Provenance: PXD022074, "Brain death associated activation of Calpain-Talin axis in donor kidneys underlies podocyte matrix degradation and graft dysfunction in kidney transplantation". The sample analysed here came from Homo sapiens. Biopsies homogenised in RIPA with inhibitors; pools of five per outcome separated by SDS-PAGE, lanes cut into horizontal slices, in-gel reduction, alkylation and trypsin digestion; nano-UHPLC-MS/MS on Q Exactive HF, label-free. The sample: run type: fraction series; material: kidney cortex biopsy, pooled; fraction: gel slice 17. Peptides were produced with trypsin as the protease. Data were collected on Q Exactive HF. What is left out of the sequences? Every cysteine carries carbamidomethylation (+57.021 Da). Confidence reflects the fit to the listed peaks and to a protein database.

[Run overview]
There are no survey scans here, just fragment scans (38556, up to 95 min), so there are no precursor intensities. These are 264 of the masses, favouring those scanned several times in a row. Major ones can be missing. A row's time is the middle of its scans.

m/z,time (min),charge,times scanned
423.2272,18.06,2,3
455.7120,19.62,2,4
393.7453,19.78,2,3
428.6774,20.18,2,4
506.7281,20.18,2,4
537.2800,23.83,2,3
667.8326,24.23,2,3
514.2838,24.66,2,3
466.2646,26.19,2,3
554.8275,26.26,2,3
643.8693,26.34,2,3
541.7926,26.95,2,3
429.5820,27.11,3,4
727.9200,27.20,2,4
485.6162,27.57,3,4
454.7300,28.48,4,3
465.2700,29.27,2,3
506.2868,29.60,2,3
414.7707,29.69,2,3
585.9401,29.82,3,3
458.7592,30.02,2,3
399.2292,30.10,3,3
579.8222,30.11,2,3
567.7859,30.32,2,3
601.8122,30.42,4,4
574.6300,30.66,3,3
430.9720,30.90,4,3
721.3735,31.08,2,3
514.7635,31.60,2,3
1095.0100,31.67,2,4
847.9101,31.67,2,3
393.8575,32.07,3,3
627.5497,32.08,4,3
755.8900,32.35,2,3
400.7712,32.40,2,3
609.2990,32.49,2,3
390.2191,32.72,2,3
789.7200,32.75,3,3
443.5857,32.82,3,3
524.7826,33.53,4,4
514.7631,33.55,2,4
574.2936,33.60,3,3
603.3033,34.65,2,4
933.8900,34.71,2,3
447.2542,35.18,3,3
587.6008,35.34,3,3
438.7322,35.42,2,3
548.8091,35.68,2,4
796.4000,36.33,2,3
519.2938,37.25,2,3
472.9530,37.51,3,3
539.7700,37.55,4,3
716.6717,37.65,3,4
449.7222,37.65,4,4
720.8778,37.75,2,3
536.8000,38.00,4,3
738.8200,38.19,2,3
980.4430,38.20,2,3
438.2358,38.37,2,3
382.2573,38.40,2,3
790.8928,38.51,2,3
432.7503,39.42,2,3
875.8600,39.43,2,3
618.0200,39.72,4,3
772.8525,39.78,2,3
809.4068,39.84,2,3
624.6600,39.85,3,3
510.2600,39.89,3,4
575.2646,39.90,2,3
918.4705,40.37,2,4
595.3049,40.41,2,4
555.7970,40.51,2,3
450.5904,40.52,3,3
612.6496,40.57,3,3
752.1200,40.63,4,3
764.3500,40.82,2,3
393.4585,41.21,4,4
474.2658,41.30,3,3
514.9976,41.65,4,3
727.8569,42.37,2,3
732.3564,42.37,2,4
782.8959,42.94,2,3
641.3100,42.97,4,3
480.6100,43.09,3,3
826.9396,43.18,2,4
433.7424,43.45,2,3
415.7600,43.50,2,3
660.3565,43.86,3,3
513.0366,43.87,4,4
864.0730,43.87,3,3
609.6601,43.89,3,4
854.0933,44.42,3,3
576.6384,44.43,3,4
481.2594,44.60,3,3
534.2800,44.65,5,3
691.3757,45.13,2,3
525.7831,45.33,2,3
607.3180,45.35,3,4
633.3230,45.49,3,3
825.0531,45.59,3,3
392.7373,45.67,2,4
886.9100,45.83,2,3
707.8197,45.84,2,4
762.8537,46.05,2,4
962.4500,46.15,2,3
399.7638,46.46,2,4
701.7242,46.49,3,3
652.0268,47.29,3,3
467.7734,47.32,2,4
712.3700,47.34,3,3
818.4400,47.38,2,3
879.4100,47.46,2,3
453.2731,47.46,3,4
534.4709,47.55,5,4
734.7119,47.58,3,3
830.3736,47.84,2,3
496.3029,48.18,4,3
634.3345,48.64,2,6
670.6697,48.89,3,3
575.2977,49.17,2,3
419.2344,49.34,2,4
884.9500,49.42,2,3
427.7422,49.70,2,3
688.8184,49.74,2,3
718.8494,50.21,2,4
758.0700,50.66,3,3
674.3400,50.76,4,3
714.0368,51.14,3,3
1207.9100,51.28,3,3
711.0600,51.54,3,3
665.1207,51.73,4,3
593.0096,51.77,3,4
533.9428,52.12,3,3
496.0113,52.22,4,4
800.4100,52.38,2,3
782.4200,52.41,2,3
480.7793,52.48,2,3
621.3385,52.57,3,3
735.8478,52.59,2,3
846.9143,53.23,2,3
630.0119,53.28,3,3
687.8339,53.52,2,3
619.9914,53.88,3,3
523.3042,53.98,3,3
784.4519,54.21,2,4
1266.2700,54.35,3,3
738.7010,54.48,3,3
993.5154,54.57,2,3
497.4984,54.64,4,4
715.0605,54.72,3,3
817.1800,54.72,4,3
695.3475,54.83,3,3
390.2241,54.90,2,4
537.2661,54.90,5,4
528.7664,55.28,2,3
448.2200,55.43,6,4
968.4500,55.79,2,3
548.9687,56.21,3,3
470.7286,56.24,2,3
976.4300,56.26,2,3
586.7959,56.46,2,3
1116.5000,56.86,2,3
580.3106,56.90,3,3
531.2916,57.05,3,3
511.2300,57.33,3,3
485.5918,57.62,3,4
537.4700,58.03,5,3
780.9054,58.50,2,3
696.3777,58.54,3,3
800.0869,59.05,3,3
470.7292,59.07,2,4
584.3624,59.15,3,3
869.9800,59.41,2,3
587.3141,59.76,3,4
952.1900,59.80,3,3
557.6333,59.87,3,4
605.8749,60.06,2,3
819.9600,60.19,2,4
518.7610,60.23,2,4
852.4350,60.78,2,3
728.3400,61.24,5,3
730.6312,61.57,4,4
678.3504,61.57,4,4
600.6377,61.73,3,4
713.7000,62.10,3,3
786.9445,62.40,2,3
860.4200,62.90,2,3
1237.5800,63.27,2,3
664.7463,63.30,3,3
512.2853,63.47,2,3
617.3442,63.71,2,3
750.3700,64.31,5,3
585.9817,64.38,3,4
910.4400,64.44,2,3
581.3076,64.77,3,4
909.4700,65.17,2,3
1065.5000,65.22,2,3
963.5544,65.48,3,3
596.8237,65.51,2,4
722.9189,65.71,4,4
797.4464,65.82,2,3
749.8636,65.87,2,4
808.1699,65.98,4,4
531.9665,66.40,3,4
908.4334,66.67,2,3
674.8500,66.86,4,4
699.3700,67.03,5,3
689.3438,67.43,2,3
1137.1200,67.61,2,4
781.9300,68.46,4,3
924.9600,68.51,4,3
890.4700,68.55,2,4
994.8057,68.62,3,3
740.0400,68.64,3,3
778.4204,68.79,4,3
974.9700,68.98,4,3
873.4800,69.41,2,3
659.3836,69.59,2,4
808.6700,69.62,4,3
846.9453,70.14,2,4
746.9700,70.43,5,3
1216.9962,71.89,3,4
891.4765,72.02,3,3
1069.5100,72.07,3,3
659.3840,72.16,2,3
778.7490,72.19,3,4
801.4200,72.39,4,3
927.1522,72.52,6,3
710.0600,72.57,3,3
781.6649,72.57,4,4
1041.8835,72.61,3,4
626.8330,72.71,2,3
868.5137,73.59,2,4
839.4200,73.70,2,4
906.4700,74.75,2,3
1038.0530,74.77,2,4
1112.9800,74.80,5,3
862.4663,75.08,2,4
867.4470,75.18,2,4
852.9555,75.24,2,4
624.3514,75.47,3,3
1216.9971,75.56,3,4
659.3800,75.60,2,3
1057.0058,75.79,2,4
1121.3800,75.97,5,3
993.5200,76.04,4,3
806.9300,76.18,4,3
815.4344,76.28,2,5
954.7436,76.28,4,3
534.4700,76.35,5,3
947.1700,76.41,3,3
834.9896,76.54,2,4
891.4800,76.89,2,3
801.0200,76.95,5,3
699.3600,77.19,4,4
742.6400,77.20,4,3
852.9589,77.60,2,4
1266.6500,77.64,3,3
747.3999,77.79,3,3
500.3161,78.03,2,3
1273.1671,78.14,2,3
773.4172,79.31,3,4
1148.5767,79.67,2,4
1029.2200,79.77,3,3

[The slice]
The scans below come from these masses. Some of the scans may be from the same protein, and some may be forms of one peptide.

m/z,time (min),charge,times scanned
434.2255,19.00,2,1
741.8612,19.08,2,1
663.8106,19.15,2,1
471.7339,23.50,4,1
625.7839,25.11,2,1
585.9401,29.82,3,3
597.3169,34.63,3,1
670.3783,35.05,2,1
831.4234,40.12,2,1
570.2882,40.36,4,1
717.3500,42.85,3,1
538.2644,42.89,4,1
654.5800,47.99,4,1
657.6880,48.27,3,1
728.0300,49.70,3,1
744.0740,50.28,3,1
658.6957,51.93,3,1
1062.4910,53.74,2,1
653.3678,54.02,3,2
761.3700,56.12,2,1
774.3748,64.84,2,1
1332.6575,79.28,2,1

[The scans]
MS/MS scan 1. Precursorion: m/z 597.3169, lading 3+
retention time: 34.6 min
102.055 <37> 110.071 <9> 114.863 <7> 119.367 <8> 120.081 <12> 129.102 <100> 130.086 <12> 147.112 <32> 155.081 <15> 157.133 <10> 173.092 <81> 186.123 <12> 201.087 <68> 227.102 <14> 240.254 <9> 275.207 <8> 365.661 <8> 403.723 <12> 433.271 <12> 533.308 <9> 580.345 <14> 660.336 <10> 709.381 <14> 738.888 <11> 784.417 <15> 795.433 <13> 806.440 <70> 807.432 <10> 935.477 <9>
Putative peptide: AELGKDLQEPEFSAKK
ID confidence: very high, 99%
Source protein: Histamine N-methyltransferase (HNMT, P50135)
Explained peaks:
- 102.06: imm. E
- 120.08: imm. F
- 129.10: y1-H2O
- 130.09: y1-NH3
- 147.11: y1
- 173.09: a2
- 186.12: GK internal
- 201.09: b2
- 227.10: EP internal
- 275.21: y2
- 403.72: y7^2
- 433.27: y4
- 580.35: y5
- 660.34: PEFSAK internal
- 709.38: y6
- 738.89: y13^2
- 795.43: y14^2
- 806.44: y7
- 935.48: y8

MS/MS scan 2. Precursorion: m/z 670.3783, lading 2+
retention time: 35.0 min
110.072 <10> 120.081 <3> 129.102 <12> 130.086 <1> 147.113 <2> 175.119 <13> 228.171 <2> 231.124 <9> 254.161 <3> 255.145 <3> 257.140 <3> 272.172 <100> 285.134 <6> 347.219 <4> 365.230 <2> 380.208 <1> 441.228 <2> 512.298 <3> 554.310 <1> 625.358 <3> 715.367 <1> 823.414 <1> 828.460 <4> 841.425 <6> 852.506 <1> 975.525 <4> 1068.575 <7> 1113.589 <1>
Putative peptide: VKHFLNITDPR
ID confidence: very high, 99%
Source protein: Sideroflexin-2 (SFXN2, Q96NB2)
Explained peaks:
- 110.07: imm. H
- 120.08: imm. F
- 175.12: y1
- 228.17: b2
- 254.16: y2-H2O
- 255.15: y2-NH3
- 257.14: HF-CO internal
- 272.17: y2
- 285.13: HF internal
- 347.22: b3-H2O
- 365.23: b3
- 512.30: b4
- 715.37: y6
- 828.46: y7
- 852.51: b7
- 975.53: y8
- 1068.58: b9

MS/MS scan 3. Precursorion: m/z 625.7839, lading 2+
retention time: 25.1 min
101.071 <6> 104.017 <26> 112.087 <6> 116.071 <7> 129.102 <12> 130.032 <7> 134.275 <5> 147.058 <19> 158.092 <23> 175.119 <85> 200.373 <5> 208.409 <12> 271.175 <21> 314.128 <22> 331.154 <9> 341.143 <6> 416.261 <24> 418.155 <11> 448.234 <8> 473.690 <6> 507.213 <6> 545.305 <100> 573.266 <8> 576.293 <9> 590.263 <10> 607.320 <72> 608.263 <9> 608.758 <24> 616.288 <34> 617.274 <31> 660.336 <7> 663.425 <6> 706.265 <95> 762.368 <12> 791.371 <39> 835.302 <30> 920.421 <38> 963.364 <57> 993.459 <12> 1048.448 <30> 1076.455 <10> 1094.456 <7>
Putative peptide: CR(me)EMDEQIR
ID confidence: high, 90%
Source protein: Isoform 2 of Tropomyosin alpha-3 chain (TPM3, P06753-2) (or a close relative)
Explained peaks:
- 101.07: imm. Q
- 112.09: imm. R-NH3
- 158.09: y1-NH3
- 175.12: y1
- 271.18: y2-NH3
- 314.13: b2-NH3
- 331.15: b2
- 416.26: y3
- 418.16: b6^2
- 545.31: y4
- 617.27: parent-NH3^2
- 660.34: y5
- 706.27: b5
- 791.37: y6
- 835.30: b6
- 920.42: y7
- 963.36: b7
- 1048.45: a8
- 1076.46: b8

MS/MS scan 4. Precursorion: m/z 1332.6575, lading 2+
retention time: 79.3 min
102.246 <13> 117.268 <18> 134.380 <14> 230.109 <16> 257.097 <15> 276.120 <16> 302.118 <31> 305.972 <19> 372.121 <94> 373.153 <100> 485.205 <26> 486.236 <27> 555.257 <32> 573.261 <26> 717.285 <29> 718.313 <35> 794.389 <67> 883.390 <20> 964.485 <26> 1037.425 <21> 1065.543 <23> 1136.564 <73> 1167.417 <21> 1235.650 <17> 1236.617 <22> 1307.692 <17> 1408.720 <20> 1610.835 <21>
Putative peptide: (ac)-QMALSYFTATTTAVATAVGMNMLTK
ID confidence: low, 40%
Source protein: Sideroflexin-2 (SFXN2, Q96NB2), if the peptide is right
Explained peaks:
- 302.12: b2
- 373.15: b3
- 486.24: b4
- 555.26: b5-H2O
- 573.26: b5
- 718.31: b6-H2O
- 794.39: y7
- 883.39: b7
- 964.49: y9
- 1065.54: y10
- 1136.56: y11
- 1235.65: y12

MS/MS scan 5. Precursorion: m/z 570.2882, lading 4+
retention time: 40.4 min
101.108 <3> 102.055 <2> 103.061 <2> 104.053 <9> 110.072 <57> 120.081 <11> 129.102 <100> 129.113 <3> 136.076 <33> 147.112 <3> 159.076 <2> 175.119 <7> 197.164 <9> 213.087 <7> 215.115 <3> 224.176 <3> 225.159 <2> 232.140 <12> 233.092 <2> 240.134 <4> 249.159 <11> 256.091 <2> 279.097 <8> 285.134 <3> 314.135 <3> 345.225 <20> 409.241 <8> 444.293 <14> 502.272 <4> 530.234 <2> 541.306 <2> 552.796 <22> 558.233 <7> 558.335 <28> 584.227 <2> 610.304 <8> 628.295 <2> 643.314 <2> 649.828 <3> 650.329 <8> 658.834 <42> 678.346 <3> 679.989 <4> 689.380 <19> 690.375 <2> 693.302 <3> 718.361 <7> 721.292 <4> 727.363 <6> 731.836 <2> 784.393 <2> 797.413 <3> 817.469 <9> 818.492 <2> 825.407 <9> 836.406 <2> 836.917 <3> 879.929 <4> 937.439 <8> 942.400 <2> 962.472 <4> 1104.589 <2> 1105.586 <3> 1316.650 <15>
Putative peptide: KLYDSAFHPDTGEKMNVIGR
ID confidence: very high, 99%
Source protein: Sideroflexin-2 (SFXN2, Q96NB2)
Explained peaks:
- 101.11: a1
- 102.06: imm. E
- 104.05: imm. M
- 110.07: imm. H
- 120.08: imm. F
- 129.11: imm. R
- 136.08: imm. Y
- 159.08: SA internal
- 175.12: y1
- 213.09: PD internal
- 215.12: y2-NH3
- 224.18: b2-H2O
- 225.16: b2-NH3
- 232.14: y2
- 279.10: YD internal
- 285.13: FH internal
- 314.14: PDT internal
- 345.23: y3
- 409.24: y7^2
- 444.29: y4
- 502.27: y9^2
- 541.31: y5-NH3
- 552.80: y10^2
- 558.34: y5
- 610.30: y11^2
- 628.30: PDTGEK internal
- 649.83: y12-H2O^2
- 650.33: y12-NH3^2
- 658.83: y12^2
- 678.35: b6
- 689.38: y6
- 718.36: y13-H2O^2
- 727.36: y13^2
- 817.47: y7
- 825.41: b7
- 836.41: y15^2
- 879.93: y16^2
- 937.44: y17^2
- 962.47: b8
- 1104.59: y10
- 1105.59: y10 isotope
- 1316.65: y12

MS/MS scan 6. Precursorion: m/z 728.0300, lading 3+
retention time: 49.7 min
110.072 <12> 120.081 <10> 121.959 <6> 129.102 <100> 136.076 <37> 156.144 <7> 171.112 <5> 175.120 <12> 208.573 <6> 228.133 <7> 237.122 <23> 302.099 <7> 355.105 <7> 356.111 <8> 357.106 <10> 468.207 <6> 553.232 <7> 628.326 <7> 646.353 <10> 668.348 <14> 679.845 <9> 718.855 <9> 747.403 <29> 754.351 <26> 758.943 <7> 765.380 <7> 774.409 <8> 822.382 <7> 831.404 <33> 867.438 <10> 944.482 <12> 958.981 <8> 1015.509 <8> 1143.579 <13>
Putative peptide: TYKGSLDCLAQIYGHEGLR with an M+1 precursor
ID confidence: high, 90%
Source protein: Mitochondrial basic amino acids transporter (SLC25A29, Q8N8R3)
Explained peaks:
- 110.07: imm. H
- 136.08: imm. Y
- 175.12: y1
- 237.12: a2
- 668.35: y6
- 765.38: b7
- 831.40: y7
- 944.48: y8
- 958.98: y17^2
- 1143.58: y10

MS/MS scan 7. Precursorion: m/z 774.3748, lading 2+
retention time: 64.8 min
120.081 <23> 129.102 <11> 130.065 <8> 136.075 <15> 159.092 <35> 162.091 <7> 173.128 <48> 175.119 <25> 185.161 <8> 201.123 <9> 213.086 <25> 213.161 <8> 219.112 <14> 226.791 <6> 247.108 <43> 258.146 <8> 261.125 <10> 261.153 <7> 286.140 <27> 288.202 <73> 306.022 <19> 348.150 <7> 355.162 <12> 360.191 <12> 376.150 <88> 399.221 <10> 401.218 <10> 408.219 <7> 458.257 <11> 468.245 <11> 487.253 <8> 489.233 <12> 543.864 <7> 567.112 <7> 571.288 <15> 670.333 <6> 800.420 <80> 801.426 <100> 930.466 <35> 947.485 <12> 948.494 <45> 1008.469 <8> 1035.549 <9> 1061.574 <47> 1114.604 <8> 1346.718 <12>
Putative peptide: (+26)-YGELEPYVYFNK
ID confidence: high, 90%
Source protein: Sideroflexin-2 (SFXN2, Q96NB2)
Explained peaks:
- 120.08: imm. F
- 129.10: y1-H2O
- 136.08: imm. Y
- 162.09: a1
- 219.11: a2
- 247.11: b2
- 261.15: y2
- 348.15: a3
- 360.19: PYV internal
- 376.15: b3
- 408.22: y3
- 489.23: b4
- 571.29: y4
- 930.47: y7

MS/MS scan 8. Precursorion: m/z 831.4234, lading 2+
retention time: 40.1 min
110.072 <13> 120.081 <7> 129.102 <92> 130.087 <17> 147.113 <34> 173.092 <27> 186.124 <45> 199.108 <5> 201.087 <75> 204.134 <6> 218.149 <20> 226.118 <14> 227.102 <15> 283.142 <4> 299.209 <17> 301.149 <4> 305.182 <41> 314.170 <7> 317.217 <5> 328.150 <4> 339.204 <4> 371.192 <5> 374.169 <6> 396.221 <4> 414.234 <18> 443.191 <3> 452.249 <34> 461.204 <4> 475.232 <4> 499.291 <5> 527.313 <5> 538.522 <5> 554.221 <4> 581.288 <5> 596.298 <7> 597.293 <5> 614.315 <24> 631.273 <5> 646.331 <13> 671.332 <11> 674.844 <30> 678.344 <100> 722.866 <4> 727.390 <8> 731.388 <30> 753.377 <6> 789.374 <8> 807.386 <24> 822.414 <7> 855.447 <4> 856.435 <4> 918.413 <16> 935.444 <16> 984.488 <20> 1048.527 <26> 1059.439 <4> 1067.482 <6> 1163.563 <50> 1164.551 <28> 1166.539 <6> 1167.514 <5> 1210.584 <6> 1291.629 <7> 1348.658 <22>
Against scan 1, the neutral mass is about 128.10 Da lighter. The peaks in common include that scan's b2 and y1. Moved by the same mass: that scan's y4 to 305.18 (y3 here), y5 to 452.25 (y4 here), y6 to 581.29 (y5 here), y7 to 678.34 (y6 here), y8 to 807.39 (y7 here).
Putative peptide: AELGKDLQEPEFSAK
ID confidence: very high, 99%
Source protein: Histamine N-methyltransferase (HNMT, P50135)
Explained peaks:
- 120.08: imm. F
- 129.10: y1-H2O
- 130.09: y1-NH3
- 147.11: y1
- 173.09: a2
- 186.12: GK internal
- 199.11: EP-CO internal
- 201.09: b2
- 218.15: y2
- 227.10: EP internal
- 299.21: LGK internal
- 301.15: GKD internal
- 305.18: y3
- 314.17: b3
- 371.19: b4
- 374.17: PEF internal
- 414.23: LGKD internal
- 452.25: y4
- 461.20: PEFS internal
- 499.29: b5
- 581.29: y5
- 596.30: b6-H2O
- 597.29: b6-NH3
- 614.32: b6
- 646.33: y11^2
- 674.84: y12^2
- 678.34: y6
- 722.87: b13^2
- 727.39: b7
- 731.39: y13^2
- 789.37: y7-H2O
- 807.39: y7
- 822.41: parent-H2O^2
- 855.45: b8
- 918.41: y8-NH3
- 935.44: y8
- 984.49: b9
- 1048.53: y9
- 1163.56: y10
- 1210.58: b11
- 1291.63: y11
- 1348.66: y12

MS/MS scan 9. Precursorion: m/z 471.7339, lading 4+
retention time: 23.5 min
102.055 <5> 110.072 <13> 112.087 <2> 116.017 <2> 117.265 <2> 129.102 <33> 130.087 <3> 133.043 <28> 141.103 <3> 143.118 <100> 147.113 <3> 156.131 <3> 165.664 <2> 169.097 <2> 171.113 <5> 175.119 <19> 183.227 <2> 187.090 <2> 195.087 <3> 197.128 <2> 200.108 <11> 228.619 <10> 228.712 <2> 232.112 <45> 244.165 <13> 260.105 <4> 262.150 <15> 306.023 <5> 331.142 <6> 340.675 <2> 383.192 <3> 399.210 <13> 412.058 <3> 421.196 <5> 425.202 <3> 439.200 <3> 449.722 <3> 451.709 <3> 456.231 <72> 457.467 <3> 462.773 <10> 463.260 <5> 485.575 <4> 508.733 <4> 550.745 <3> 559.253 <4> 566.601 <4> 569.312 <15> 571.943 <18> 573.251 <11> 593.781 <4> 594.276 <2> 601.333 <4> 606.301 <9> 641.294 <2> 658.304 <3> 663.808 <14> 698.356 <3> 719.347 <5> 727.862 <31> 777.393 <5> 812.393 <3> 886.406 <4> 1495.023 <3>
Putative peptide: GICVKDRNENEIGHSR
ID confidence: very high, 99%
Source protein: Sideroflexin-2 (SFXN2, Q96NB2)
Explained peaks:
- 102.06: imm. E
- 110.07: imm. H
- 112.09: imm. R-NH3
- 133.04: imm. C(cam)
- 143.12: a2
- 171.11: b2
- 175.12: y1
- 195.09: GH internal
- 200.11: y3^2
- 228.62: y4^2
- 232.11: CV-CO internal
- 260.11: CV internal
- 262.15: y2
- 331.14: b3
- 340.68: y6-H2O^2
- 399.21: y3
- 439.20: b11^3
- 456.23: y4
- 485.58: y12^3
- 569.31: y5
- 571.94: y14^3
- 593.78: b10^2
- 606.30: y10^2
- 658.30: b11^2
- 663.81: y11^2
- 698.36: y6
- 719.35: y12-NH3^2
- 727.86: y12^2
- 777.39: y13^2
- 812.39: y7

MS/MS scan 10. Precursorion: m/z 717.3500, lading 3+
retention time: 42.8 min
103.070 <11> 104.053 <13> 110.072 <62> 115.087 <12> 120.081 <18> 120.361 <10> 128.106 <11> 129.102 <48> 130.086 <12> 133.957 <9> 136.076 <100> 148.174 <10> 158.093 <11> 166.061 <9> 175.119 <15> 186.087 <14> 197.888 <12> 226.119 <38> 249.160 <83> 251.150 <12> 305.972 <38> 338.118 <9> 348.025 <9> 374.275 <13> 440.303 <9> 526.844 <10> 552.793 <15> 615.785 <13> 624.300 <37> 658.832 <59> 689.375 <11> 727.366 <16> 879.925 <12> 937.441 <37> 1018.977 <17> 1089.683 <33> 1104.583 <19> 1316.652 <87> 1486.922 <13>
Relative to scan 5, this peptide measures about 128.10 Da lighter. Recurring here: that scan's y6, y10, y10^2, y12, y12^2, y13^2, y16^2 and y17^2.
Putative peptide: LYDSAFHPDTGEKMNVIGR
ID confidence: high, 90%
Source protein: Sideroflexin-2 (SFXN2, Q96NB2)
Explained peaks:
- 104.05: imm. M
- 110.07: imm. H
- 120.08: imm. F
- 136.08: imm. Y
- 158.09: y1-NH3
- 175.12: y1
- 249.16: a2
- 552.79: y10^2
- 658.83: y12^2
- 689.38: y6
- 727.37: y13^2
- 879.93: y16^2
- 937.44: y17^2
- 1018.98: y18^2
- 1104.58: y10
- 1316.65: y12

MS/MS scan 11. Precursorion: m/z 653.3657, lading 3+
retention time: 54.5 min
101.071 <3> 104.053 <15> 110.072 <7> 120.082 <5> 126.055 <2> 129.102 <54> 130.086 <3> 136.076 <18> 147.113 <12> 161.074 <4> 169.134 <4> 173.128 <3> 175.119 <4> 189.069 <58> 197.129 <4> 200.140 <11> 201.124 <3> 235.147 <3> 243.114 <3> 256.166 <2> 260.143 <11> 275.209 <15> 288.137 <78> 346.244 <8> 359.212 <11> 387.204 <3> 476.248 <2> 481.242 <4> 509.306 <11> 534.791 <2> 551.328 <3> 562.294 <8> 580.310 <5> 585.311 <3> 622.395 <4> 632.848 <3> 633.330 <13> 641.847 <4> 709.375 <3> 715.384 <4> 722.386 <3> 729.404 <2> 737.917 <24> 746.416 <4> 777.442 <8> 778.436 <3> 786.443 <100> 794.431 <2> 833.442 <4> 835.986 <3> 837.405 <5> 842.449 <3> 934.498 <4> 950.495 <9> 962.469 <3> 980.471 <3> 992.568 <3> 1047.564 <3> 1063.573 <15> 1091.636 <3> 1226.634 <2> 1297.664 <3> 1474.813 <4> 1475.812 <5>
Putative peptide: MGVVPPGTQVEQLLYAKK
ID confidence: very high, 99%
Source protein: Sideroflexin-2 (SFXN2, Q96NB2)
Explained peaks:
- 101.07: imm. Q
- 104.05: imm. M
- 129.10: y1-H2O
- 130.09: y1-NH3
- 136.08: imm. Y
- 147.11: y1
- 161.07: a2
- 169.13: VP-CO internal
- 189.07: b2
- 197.13: VP internal
- 200.14: AK internal
- 256.17: GVV internal
- 260.14: a3
- 275.21: y2
- 288.14: b3
- 346.24: y3
- 359.21: a4
- 387.20: b4
- 481.24: PPGTQ internal
- 509.31: y4
- 580.31: PPGTQV internal
- 622.40: y5
- 729.40: y13-NH3^2
- 737.92: y13^2
- 777.44: y14-H2O^2
- 786.44: y14^2
- 835.99: y15^2
- 992.57: y8
- 1091.64: y9
- 1474.81: y13
- 1475.81: y13 isotope

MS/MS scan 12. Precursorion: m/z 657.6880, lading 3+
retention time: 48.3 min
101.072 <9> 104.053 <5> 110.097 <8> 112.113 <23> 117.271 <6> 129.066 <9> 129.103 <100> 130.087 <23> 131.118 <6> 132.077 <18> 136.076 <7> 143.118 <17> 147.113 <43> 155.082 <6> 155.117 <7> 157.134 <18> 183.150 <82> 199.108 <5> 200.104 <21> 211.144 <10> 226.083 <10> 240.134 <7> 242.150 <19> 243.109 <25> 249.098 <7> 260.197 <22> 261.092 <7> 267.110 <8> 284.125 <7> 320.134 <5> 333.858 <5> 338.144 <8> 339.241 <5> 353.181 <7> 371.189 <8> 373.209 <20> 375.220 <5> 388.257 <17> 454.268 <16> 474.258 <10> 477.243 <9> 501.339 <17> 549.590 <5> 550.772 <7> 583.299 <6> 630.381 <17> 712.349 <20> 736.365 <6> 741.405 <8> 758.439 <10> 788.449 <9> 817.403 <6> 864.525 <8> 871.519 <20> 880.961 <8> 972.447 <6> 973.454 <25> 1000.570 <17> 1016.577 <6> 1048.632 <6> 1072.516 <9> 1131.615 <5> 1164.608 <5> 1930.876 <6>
Putative peptide: (+26)-ALKDEEKMELQEIQLK
ID confidence: high, 85%
Source protein: Isoform 2 of Tropomyosin alpha-3 chain (TPM3, P06753-2) (or a close relative)
Explained peaks:
- 101.07: imm. Q
- 104.05: imm. M
- 129.10: y1-H2O
- 130.09: y1-NH3
- 147.11: y1
- 183.15: a2
- 211.14: b2
- 242.15: LQ internal
- 260.20: y2
- 261.09: ME internal
- 339.24: b3
- 388.26: y3
- 454.27: b4
- 477.24: b8-H2O^2
- 501.34: y4
- 550.77: b9^2
- 583.30: b5
- 630.38: y5
- 712.35: b6
- 741.41: y6-NH3
- 758.44: y6
- 871.52: y7
- 880.96: y14^2
- 1000.57: y8
- 1131.62: y9

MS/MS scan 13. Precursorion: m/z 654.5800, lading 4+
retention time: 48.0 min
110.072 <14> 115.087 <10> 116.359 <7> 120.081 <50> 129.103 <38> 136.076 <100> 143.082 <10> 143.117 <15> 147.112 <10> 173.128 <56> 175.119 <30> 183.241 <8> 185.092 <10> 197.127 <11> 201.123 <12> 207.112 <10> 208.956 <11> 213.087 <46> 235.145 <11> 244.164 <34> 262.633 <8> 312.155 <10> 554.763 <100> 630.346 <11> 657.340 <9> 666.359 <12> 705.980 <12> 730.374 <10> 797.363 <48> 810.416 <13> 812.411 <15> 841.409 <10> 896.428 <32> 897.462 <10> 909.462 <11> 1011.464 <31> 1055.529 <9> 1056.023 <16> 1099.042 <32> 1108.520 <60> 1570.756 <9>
Putative peptide: unassigned

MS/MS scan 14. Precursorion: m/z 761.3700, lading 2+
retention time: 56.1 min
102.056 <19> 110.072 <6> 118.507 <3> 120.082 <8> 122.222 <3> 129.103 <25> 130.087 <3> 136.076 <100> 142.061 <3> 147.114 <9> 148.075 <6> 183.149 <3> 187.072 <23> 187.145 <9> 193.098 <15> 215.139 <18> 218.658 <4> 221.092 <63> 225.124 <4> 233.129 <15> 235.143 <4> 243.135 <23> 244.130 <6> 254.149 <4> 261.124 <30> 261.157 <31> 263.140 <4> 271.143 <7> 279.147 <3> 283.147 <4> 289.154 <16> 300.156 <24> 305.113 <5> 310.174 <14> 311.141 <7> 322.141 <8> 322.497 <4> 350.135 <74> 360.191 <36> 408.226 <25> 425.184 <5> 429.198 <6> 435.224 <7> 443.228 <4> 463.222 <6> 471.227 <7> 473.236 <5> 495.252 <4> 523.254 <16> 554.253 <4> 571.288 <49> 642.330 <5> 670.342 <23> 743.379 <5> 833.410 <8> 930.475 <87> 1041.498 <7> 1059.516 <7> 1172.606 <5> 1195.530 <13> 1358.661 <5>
Against scan 7, this peptide measures about 26.01 Da lighter. Recurring here: that scan's y2, y3, y4 and y7. Moved by the same mass: scan 7's b2 to 221.09, b3 to 350.14, b4 to 463.22.
Putative peptide: YGELEPYVYFNK
ID confidence: very high, 99%
Source protein: Sideroflexin-2 (SFXN2, Q96NB2)
Explained peaks:
- 102.06: imm. E
- 120.08: imm. F
- 129.10: y1-H2O
- 130.09: y1-NH3
- 136.08: imm. Y
- 147.11: y1
- 187.07: GE internal
- 193.10: a2
- 215.14: EL-CO internal
- 221.09: b2
- 225.12: EL-H2O internal
- 233.13: PY-CO internal
- 235.14: YV-CO internal
- 243.14: EL internal
- 244.13: y2-NH3
- 261.12: PY internal
- 261.16: y2
- 263.14: YV internal
- 283.15: YF-CO internal
- 300.16: GEL internal
- 311.14: YF internal
- 322.14: a3
- 350.14: b3
- 360.19: PYV internal
- 408.23: y3
- 425.18: YFN internal
- 429.20: GELE internal
- 435.22: a4
- 463.22: b4
- 523.25: PYVY internal
- 554.25: y4-NH3
- 571.29: y4
- 642.33: y10-H2O^2
- 833.41: y6
- 930.48: y7
- 1041.50: y8-H2O
- 1059.52: y8
- 1172.61: y9
- 1358.66: y11

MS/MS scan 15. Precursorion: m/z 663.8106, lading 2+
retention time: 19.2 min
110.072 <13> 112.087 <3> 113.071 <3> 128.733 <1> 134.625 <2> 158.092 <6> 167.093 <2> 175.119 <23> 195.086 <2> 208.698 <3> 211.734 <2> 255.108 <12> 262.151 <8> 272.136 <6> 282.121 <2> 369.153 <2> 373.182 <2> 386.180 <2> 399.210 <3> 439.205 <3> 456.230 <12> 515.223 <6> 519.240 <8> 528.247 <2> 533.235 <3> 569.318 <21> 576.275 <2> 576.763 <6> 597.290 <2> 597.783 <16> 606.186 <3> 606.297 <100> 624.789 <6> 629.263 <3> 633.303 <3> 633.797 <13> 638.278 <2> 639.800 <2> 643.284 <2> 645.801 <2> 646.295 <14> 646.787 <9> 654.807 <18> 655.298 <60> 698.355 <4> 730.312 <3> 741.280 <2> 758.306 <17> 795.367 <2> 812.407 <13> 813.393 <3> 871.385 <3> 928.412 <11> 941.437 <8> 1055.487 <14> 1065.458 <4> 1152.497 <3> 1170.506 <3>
Relative to scan 9, this peptide measures about 557.30 Da lighter. The peaks in common include that scan's y1, y2, y3, y4, y5, y6, y7 and y10^2.
Putative peptide: DRNENEIGHSR
ID confidence: very high, 99%
Source protein: Sideroflexin-2 (SFXN2, Q96NB2)
Explained peaks:
- 110.07: imm. H
- 112.09: imm. R-NH3
- 158.09: y1-NH3
- 167.09: GH-CO internal
- 175.12: y1
- 195.09: GH internal
- 255.11: b2-NH3
- 262.15: y2
- 272.14: b2
- 282.12: GHS internal
- 369.15: b3-NH3
- 386.18: b3
- 399.21: y3
- 439.21: y4-NH3
- 456.23: y4
- 515.22: b4
- 519.24: y9-H2O^2
- 528.25: y9^2
- 533.24: b9^2
- 569.32: y5
- 576.76: b10^2
- 597.29: y10-H2O^2
- 597.78: y10-NH3^2
- 606.30: y10^2
- 629.26: b5
- 654.81: parent-H2O^2
- 655.30: parent-NH3^2
- 698.36: y6
- 730.31: a6
- 741.28: b6-NH3
- 758.31: b6
- 795.37: y7-NH3
- 812.41: y7
- 871.39: b7
- 928.41: b8
- 941.44: y8
- 1055.49: y9
- 1065.46: b9
- 1152.50: b10

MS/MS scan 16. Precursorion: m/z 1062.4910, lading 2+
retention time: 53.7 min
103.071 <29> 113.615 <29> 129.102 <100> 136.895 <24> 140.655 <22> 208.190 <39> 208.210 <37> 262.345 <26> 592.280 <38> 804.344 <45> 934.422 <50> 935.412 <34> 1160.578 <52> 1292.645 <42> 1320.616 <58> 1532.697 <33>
Putative peptide: GFLTERDDILCPDCGKDI
ID confidence: low, 60%
Source protein: Four and a half LIM domains protein 2 (FHL2, Q14192), if the peptide is right
Explained peaks:
- 592.28: y5
- 804.34: y7
- 934.42: b8
- 1160.58: b10
- 1320.62: b11
- 1532.70: b13

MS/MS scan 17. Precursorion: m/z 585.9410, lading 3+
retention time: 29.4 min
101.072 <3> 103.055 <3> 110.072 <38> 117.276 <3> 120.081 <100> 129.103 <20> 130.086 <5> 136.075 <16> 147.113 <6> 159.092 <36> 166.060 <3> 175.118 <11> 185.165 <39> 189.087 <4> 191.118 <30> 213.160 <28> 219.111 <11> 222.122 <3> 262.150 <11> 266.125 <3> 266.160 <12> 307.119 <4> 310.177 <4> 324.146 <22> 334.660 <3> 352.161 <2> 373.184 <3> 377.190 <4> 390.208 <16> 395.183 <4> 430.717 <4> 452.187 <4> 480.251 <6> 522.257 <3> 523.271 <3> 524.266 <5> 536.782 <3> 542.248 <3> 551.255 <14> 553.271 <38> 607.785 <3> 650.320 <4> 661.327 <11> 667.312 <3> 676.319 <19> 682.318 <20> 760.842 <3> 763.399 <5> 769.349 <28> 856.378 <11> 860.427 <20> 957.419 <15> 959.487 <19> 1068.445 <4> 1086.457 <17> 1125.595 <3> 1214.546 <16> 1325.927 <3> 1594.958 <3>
Putative peptide: FAWHKETSSEYQSR
ID confidence: very high, 99%
Source protein: Histamine N-methyltransferase (HNMT, P50135)
Explained peaks:
- 101.07: imm. Q
- 110.07: imm. H
- 120.08: imm. F
- 136.08: imm. Y
- 159.09: imm. W
- 175.12: y1
- 189.09: TS internal
- 191.12: a2
- 219.11: b2
- 262.15: y2
- 266.16: HK internal
- 324.15: WH internal
- 373.18: y3-NH3
- 390.21: y3
- 395.18: AWH internal
- 542.25: b4
- 553.27: y4
- 607.79: y10^2
- 667.31: y11-H2O^2
- 676.32: y11^2
- 682.32: y5
- 760.84: y12-NH3^2
- 769.35: y6
- 856.38: y7
- 957.42: y8
- 1068.45: y9-H2O
- 1086.46: y9
- 1214.55: y10

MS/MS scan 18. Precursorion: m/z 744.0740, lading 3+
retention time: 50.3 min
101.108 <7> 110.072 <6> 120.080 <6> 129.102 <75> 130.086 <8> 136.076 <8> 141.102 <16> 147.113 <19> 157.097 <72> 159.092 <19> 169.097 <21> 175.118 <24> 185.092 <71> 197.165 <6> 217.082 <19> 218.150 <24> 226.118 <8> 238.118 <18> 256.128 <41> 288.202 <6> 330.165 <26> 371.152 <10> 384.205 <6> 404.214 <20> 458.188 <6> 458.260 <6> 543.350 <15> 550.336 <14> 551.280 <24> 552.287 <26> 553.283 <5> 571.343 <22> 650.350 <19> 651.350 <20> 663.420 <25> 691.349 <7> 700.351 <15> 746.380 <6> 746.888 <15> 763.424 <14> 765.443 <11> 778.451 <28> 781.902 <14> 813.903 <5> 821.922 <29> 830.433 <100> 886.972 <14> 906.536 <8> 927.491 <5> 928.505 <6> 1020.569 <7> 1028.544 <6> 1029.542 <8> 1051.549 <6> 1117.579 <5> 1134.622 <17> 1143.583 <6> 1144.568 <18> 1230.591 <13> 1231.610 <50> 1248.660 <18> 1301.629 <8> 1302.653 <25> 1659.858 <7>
Putative peptide: KSELLPAGWNNNKDLYVLR
ID confidence: very high, 99%
Source protein: Proteasome inhibitor PI31 subunit (PSMF1, Q92530)
Explained peaks:
- 101.11: a1
- 136.08: imm. Y
- 159.09: imm. W
- 175.12: y1
- 226.12: PAG internal
- 288.20: y2
- 330.17: SEL internal
- 458.26: b4
- 543.35: a5
- 550.34: y4
- 571.34: b5
- 663.42: y5
- 746.38: y12^2
- 778.45: y6
- 781.90: y13^2
- 821.92: y14-NH3^2
- 830.43: y14^2
- 886.97: y15^2
- 906.54: y7
- 1020.57: y8
- 1028.54: b18^2
- 1051.55: y18^2
- 1134.62: y9
- 1248.66: y10
- 1659.86: y14

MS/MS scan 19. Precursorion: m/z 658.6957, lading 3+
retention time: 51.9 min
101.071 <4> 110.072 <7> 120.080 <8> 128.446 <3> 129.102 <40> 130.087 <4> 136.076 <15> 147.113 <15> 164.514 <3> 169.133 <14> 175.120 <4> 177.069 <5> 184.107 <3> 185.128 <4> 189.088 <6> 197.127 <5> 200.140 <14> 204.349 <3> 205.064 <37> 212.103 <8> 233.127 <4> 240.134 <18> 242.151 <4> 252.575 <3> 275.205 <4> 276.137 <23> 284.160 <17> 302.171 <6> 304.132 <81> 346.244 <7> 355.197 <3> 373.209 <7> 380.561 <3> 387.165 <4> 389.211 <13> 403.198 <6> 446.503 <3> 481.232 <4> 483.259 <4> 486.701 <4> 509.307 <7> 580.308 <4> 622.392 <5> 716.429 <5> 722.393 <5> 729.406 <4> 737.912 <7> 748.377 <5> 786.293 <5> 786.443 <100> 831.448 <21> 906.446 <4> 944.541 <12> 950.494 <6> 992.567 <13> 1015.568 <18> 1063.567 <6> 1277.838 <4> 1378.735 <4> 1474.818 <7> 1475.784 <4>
Relative to scan 11, the neutral mass is about 15.99 Da heavier. The peaks in common include scan 11's y2, y3, y4, y5, y8, y13, y13^2 and y14^2. Moved by the same mass: scan 11's b2 to 205.06, b3 to 304.13, b4 to 403.20.
Putative peptide: M(ox)GVVPPGTQVEQLLYAKK
ID confidence: very high, 99%
Source protein: Sideroflexin-2 (SFXN2, Q96NB2)
Explained peaks:
- 101.07: imm. Q
- 129.10: y1-H2O
- 130.09: y1-NH3
- 136.08: imm. Y
- 147.11: y1
- 169.13: VP-CO internal
- 177.07: a2
- 197.13: VP internal
- 200.14: AK internal
- 205.06: b2
- 240.13: b3-CH4SO
- 242.15: QL internal
- 275.21: y2
- 276.14: a3
- 304.13: b3
- 346.24: y3
- 403.20: b4
- 509.31: y4
- 580.31: PPGTQV internal
- 622.39: y5
- 729.41: y13-NH3^2
- 737.91: y13^2
- 786.44: y14^2
- 992.57: y8
- 1474.82: y13

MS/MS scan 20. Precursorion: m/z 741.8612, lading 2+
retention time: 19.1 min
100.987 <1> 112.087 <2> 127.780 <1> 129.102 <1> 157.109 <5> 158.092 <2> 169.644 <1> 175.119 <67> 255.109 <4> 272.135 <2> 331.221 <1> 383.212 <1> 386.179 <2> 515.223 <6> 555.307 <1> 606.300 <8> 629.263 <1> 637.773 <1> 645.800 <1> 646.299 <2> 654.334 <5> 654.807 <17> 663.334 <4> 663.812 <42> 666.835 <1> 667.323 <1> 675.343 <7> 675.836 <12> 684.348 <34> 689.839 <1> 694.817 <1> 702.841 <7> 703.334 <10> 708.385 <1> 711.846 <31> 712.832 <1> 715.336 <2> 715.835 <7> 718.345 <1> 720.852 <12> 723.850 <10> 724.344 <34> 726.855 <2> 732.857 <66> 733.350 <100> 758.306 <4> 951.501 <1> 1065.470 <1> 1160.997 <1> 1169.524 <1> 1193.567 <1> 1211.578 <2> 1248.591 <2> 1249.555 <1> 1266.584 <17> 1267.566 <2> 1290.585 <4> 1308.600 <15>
Against scan 15, this peptide measures about 156.10 Da heavier. Recurring here: scan 15's b2, b3, b4, b5, b6, b9 and y1. Moved by the same mass, divided by the ion's charge: that scan's b10 to 1308.60 (b11 here), b10^2 to 654.81 (b11^2 here), y3 to 555.31 (y4 here), y9 to 1211.58 (y10 here), y9^2 to 606.30 (y10^2 here).
Putative peptide: DRNENEIGHSRR
ID confidence: very high, 99%
Source protein: Sideroflexin-2 (SFXN2, Q96NB2)
Explained peaks:
- 112.09: imm. R-NH3
- 157.11: y1-H2O
- 158.09: y1-NH3
- 175.12: y1
- 255.11: b2-NH3
- 272.14: b2
- 331.22: y2
- 386.18: b3
- 515.22: b4
- 555.31: y4
- 606.30: y10^2
- 629.26: b5
- 645.80: b11-H2O^2
- 646.30: b11-NH3^2
- 654.81: b11^2
- 675.34: y11-H2O^2
- 675.84: y11-NH3^2
- 684.35: y11^2
- 708.39: y6-NH3
- 732.86: parent-H2O^2
- 733.35: parent-NH3^2
- 758.31: b6
- 1065.47: b9
- 1193.57: y10-H2O
- 1211.58: y10
- 1290.59: b11-H2O
- 1308.60: b11

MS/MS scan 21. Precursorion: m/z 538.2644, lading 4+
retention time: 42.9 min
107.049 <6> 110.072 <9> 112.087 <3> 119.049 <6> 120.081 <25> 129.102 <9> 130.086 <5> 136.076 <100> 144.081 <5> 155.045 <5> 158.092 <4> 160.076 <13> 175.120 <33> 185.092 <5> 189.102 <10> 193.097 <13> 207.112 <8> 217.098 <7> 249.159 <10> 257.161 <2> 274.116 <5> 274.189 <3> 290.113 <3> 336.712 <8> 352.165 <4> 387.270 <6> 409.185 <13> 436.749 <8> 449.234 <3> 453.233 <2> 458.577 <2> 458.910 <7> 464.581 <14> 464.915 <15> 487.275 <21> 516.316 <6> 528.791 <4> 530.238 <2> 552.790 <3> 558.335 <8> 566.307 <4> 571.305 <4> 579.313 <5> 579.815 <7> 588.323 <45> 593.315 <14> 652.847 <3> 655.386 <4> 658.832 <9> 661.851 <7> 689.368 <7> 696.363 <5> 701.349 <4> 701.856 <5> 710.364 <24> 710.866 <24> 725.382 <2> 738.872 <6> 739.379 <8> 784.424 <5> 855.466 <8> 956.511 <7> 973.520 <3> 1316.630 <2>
Same neutral mass as scan 10, in a different charge state and at about the same time. The peaks in common include that scan's y1, y6, y10^2 and y12^2.
Putative peptide: LYDSAFHPDTGEKMNVIGR
ID confidence: high, 90%
Source protein: Sideroflexin-2 (SFXN2, Q96NB2)
Explained peaks:
- 110.07: imm. H
- 112.09: imm. R-NH3
- 120.08: imm. F
- 136.08: imm. Y
- 158.09: y1-NH3
- 175.12: y1
- 249.16: a2
- 552.79: y10^2
- 558.34: y5
- 658.83: y12^2
- 689.37: y6

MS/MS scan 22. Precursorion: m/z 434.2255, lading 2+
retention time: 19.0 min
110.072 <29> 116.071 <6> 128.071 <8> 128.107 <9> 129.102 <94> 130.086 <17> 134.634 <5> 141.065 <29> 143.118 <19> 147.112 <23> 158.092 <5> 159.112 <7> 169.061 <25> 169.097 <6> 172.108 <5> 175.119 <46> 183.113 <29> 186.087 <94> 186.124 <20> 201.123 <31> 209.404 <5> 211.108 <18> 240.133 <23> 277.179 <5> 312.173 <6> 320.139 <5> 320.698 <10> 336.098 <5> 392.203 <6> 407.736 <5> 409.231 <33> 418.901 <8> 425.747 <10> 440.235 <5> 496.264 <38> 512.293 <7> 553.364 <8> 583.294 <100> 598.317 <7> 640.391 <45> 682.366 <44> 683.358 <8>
Putative peptide: ANVSSPHR
ID confidence: very high, 99%
Source protein: Proteasome inhibitor PI31 subunit (PSMF1, Q92530)
Explained peaks:
- 110.07: imm. H
- 158.09: a2
- 169.06: b2-NH3
- 175.12: y1
- 186.09: b2
- 392.20: y3-NH3
- 409.23: y3
- 496.26: y4
- 583.29: y5
- 682.37: y6

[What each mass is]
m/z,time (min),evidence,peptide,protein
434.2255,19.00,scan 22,ANVSSPHR,PSMF1
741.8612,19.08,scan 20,DRNENEIGHSRR,SFXN2
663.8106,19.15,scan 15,DRNENEIGHSR,SFXN2
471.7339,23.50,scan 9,GICVKDRNENEIGHSR,SFXN2
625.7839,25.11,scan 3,CR(me)EMDEQIR,TPM3 (or a close relative)
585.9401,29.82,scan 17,FAWHKETSSEYQSR,HNMT
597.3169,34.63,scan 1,AELGKDLQEPEFSAKK,HNMT
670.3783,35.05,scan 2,VKHFLNITDPR,SFXN2
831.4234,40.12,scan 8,AELGKDLQEPEFSAK,HNMT
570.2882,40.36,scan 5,KLYDSAFHPDTGEKMNVIGR,SFXN2
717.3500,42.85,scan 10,LYDSAFHPDTGEKMNVIGR,SFXN2
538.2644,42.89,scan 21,LYDSAFHPDTGEKMNVIGR,SFXN2
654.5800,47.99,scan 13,not assigned,-
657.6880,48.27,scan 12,(+26)-ALKDEEKMELQEIQLK,TPM3 (or a close relative)
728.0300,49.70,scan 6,TYKGSLDCLAQIYGHEGLR with an M+1 precursor,SLC25A29
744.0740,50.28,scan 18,KSELLPAGWNNNKDLYVLR,PSMF1
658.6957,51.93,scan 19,M(ox)GVVPPGTQVEQLLYAKK,SFXN2
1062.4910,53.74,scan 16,GFLTERDDILCPDCGKDI (uncertain),"FHL2, if the peptide is right"
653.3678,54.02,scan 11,MGVVPPGTQVEQLLYAKK,SFXN2
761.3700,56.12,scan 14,YGELEPYVYFNK,SFXN2
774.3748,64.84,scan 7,(+26)-YGELEPYVYFNK,SFXN2
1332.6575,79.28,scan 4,(ac)-QMALSYFTATTTAVATAVGMNMLTK (only a guess),"SFXN2, if the peptide is right"

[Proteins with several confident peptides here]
- Scans 1, 8 and 17: 3 peptides of Histamine N-methyltransferase (HNMT, P50135). These scans cover residues 113-126 and 260-275 of its 292 residues.
- Scans 2, 5, 7, 9, 10, 11, 14, 15, 19, 20 and 21: 8 peptides of Sideroflexin-2 (SFXN2, Q96NB2). These scans cover residues 24-34, 55-91, 203-219 and 309-320 of its 322 residues. Scan 4 may belong here too.
- Scans 3 and 12: 2 peptides of Isoform 2 of Tropomyosin alpha-3 chain (TPM3, P06753-2). These scans cover residues 98-113 and 154-162 of its 248 residues. Each could also come from a close relative.
- Scans 18 and 22: 2 peptides of Proteasome inhibitor PI31 subunit (PSMF1, Q92530). These scans cover residues 50-68 and 149-156 of its 271 residues.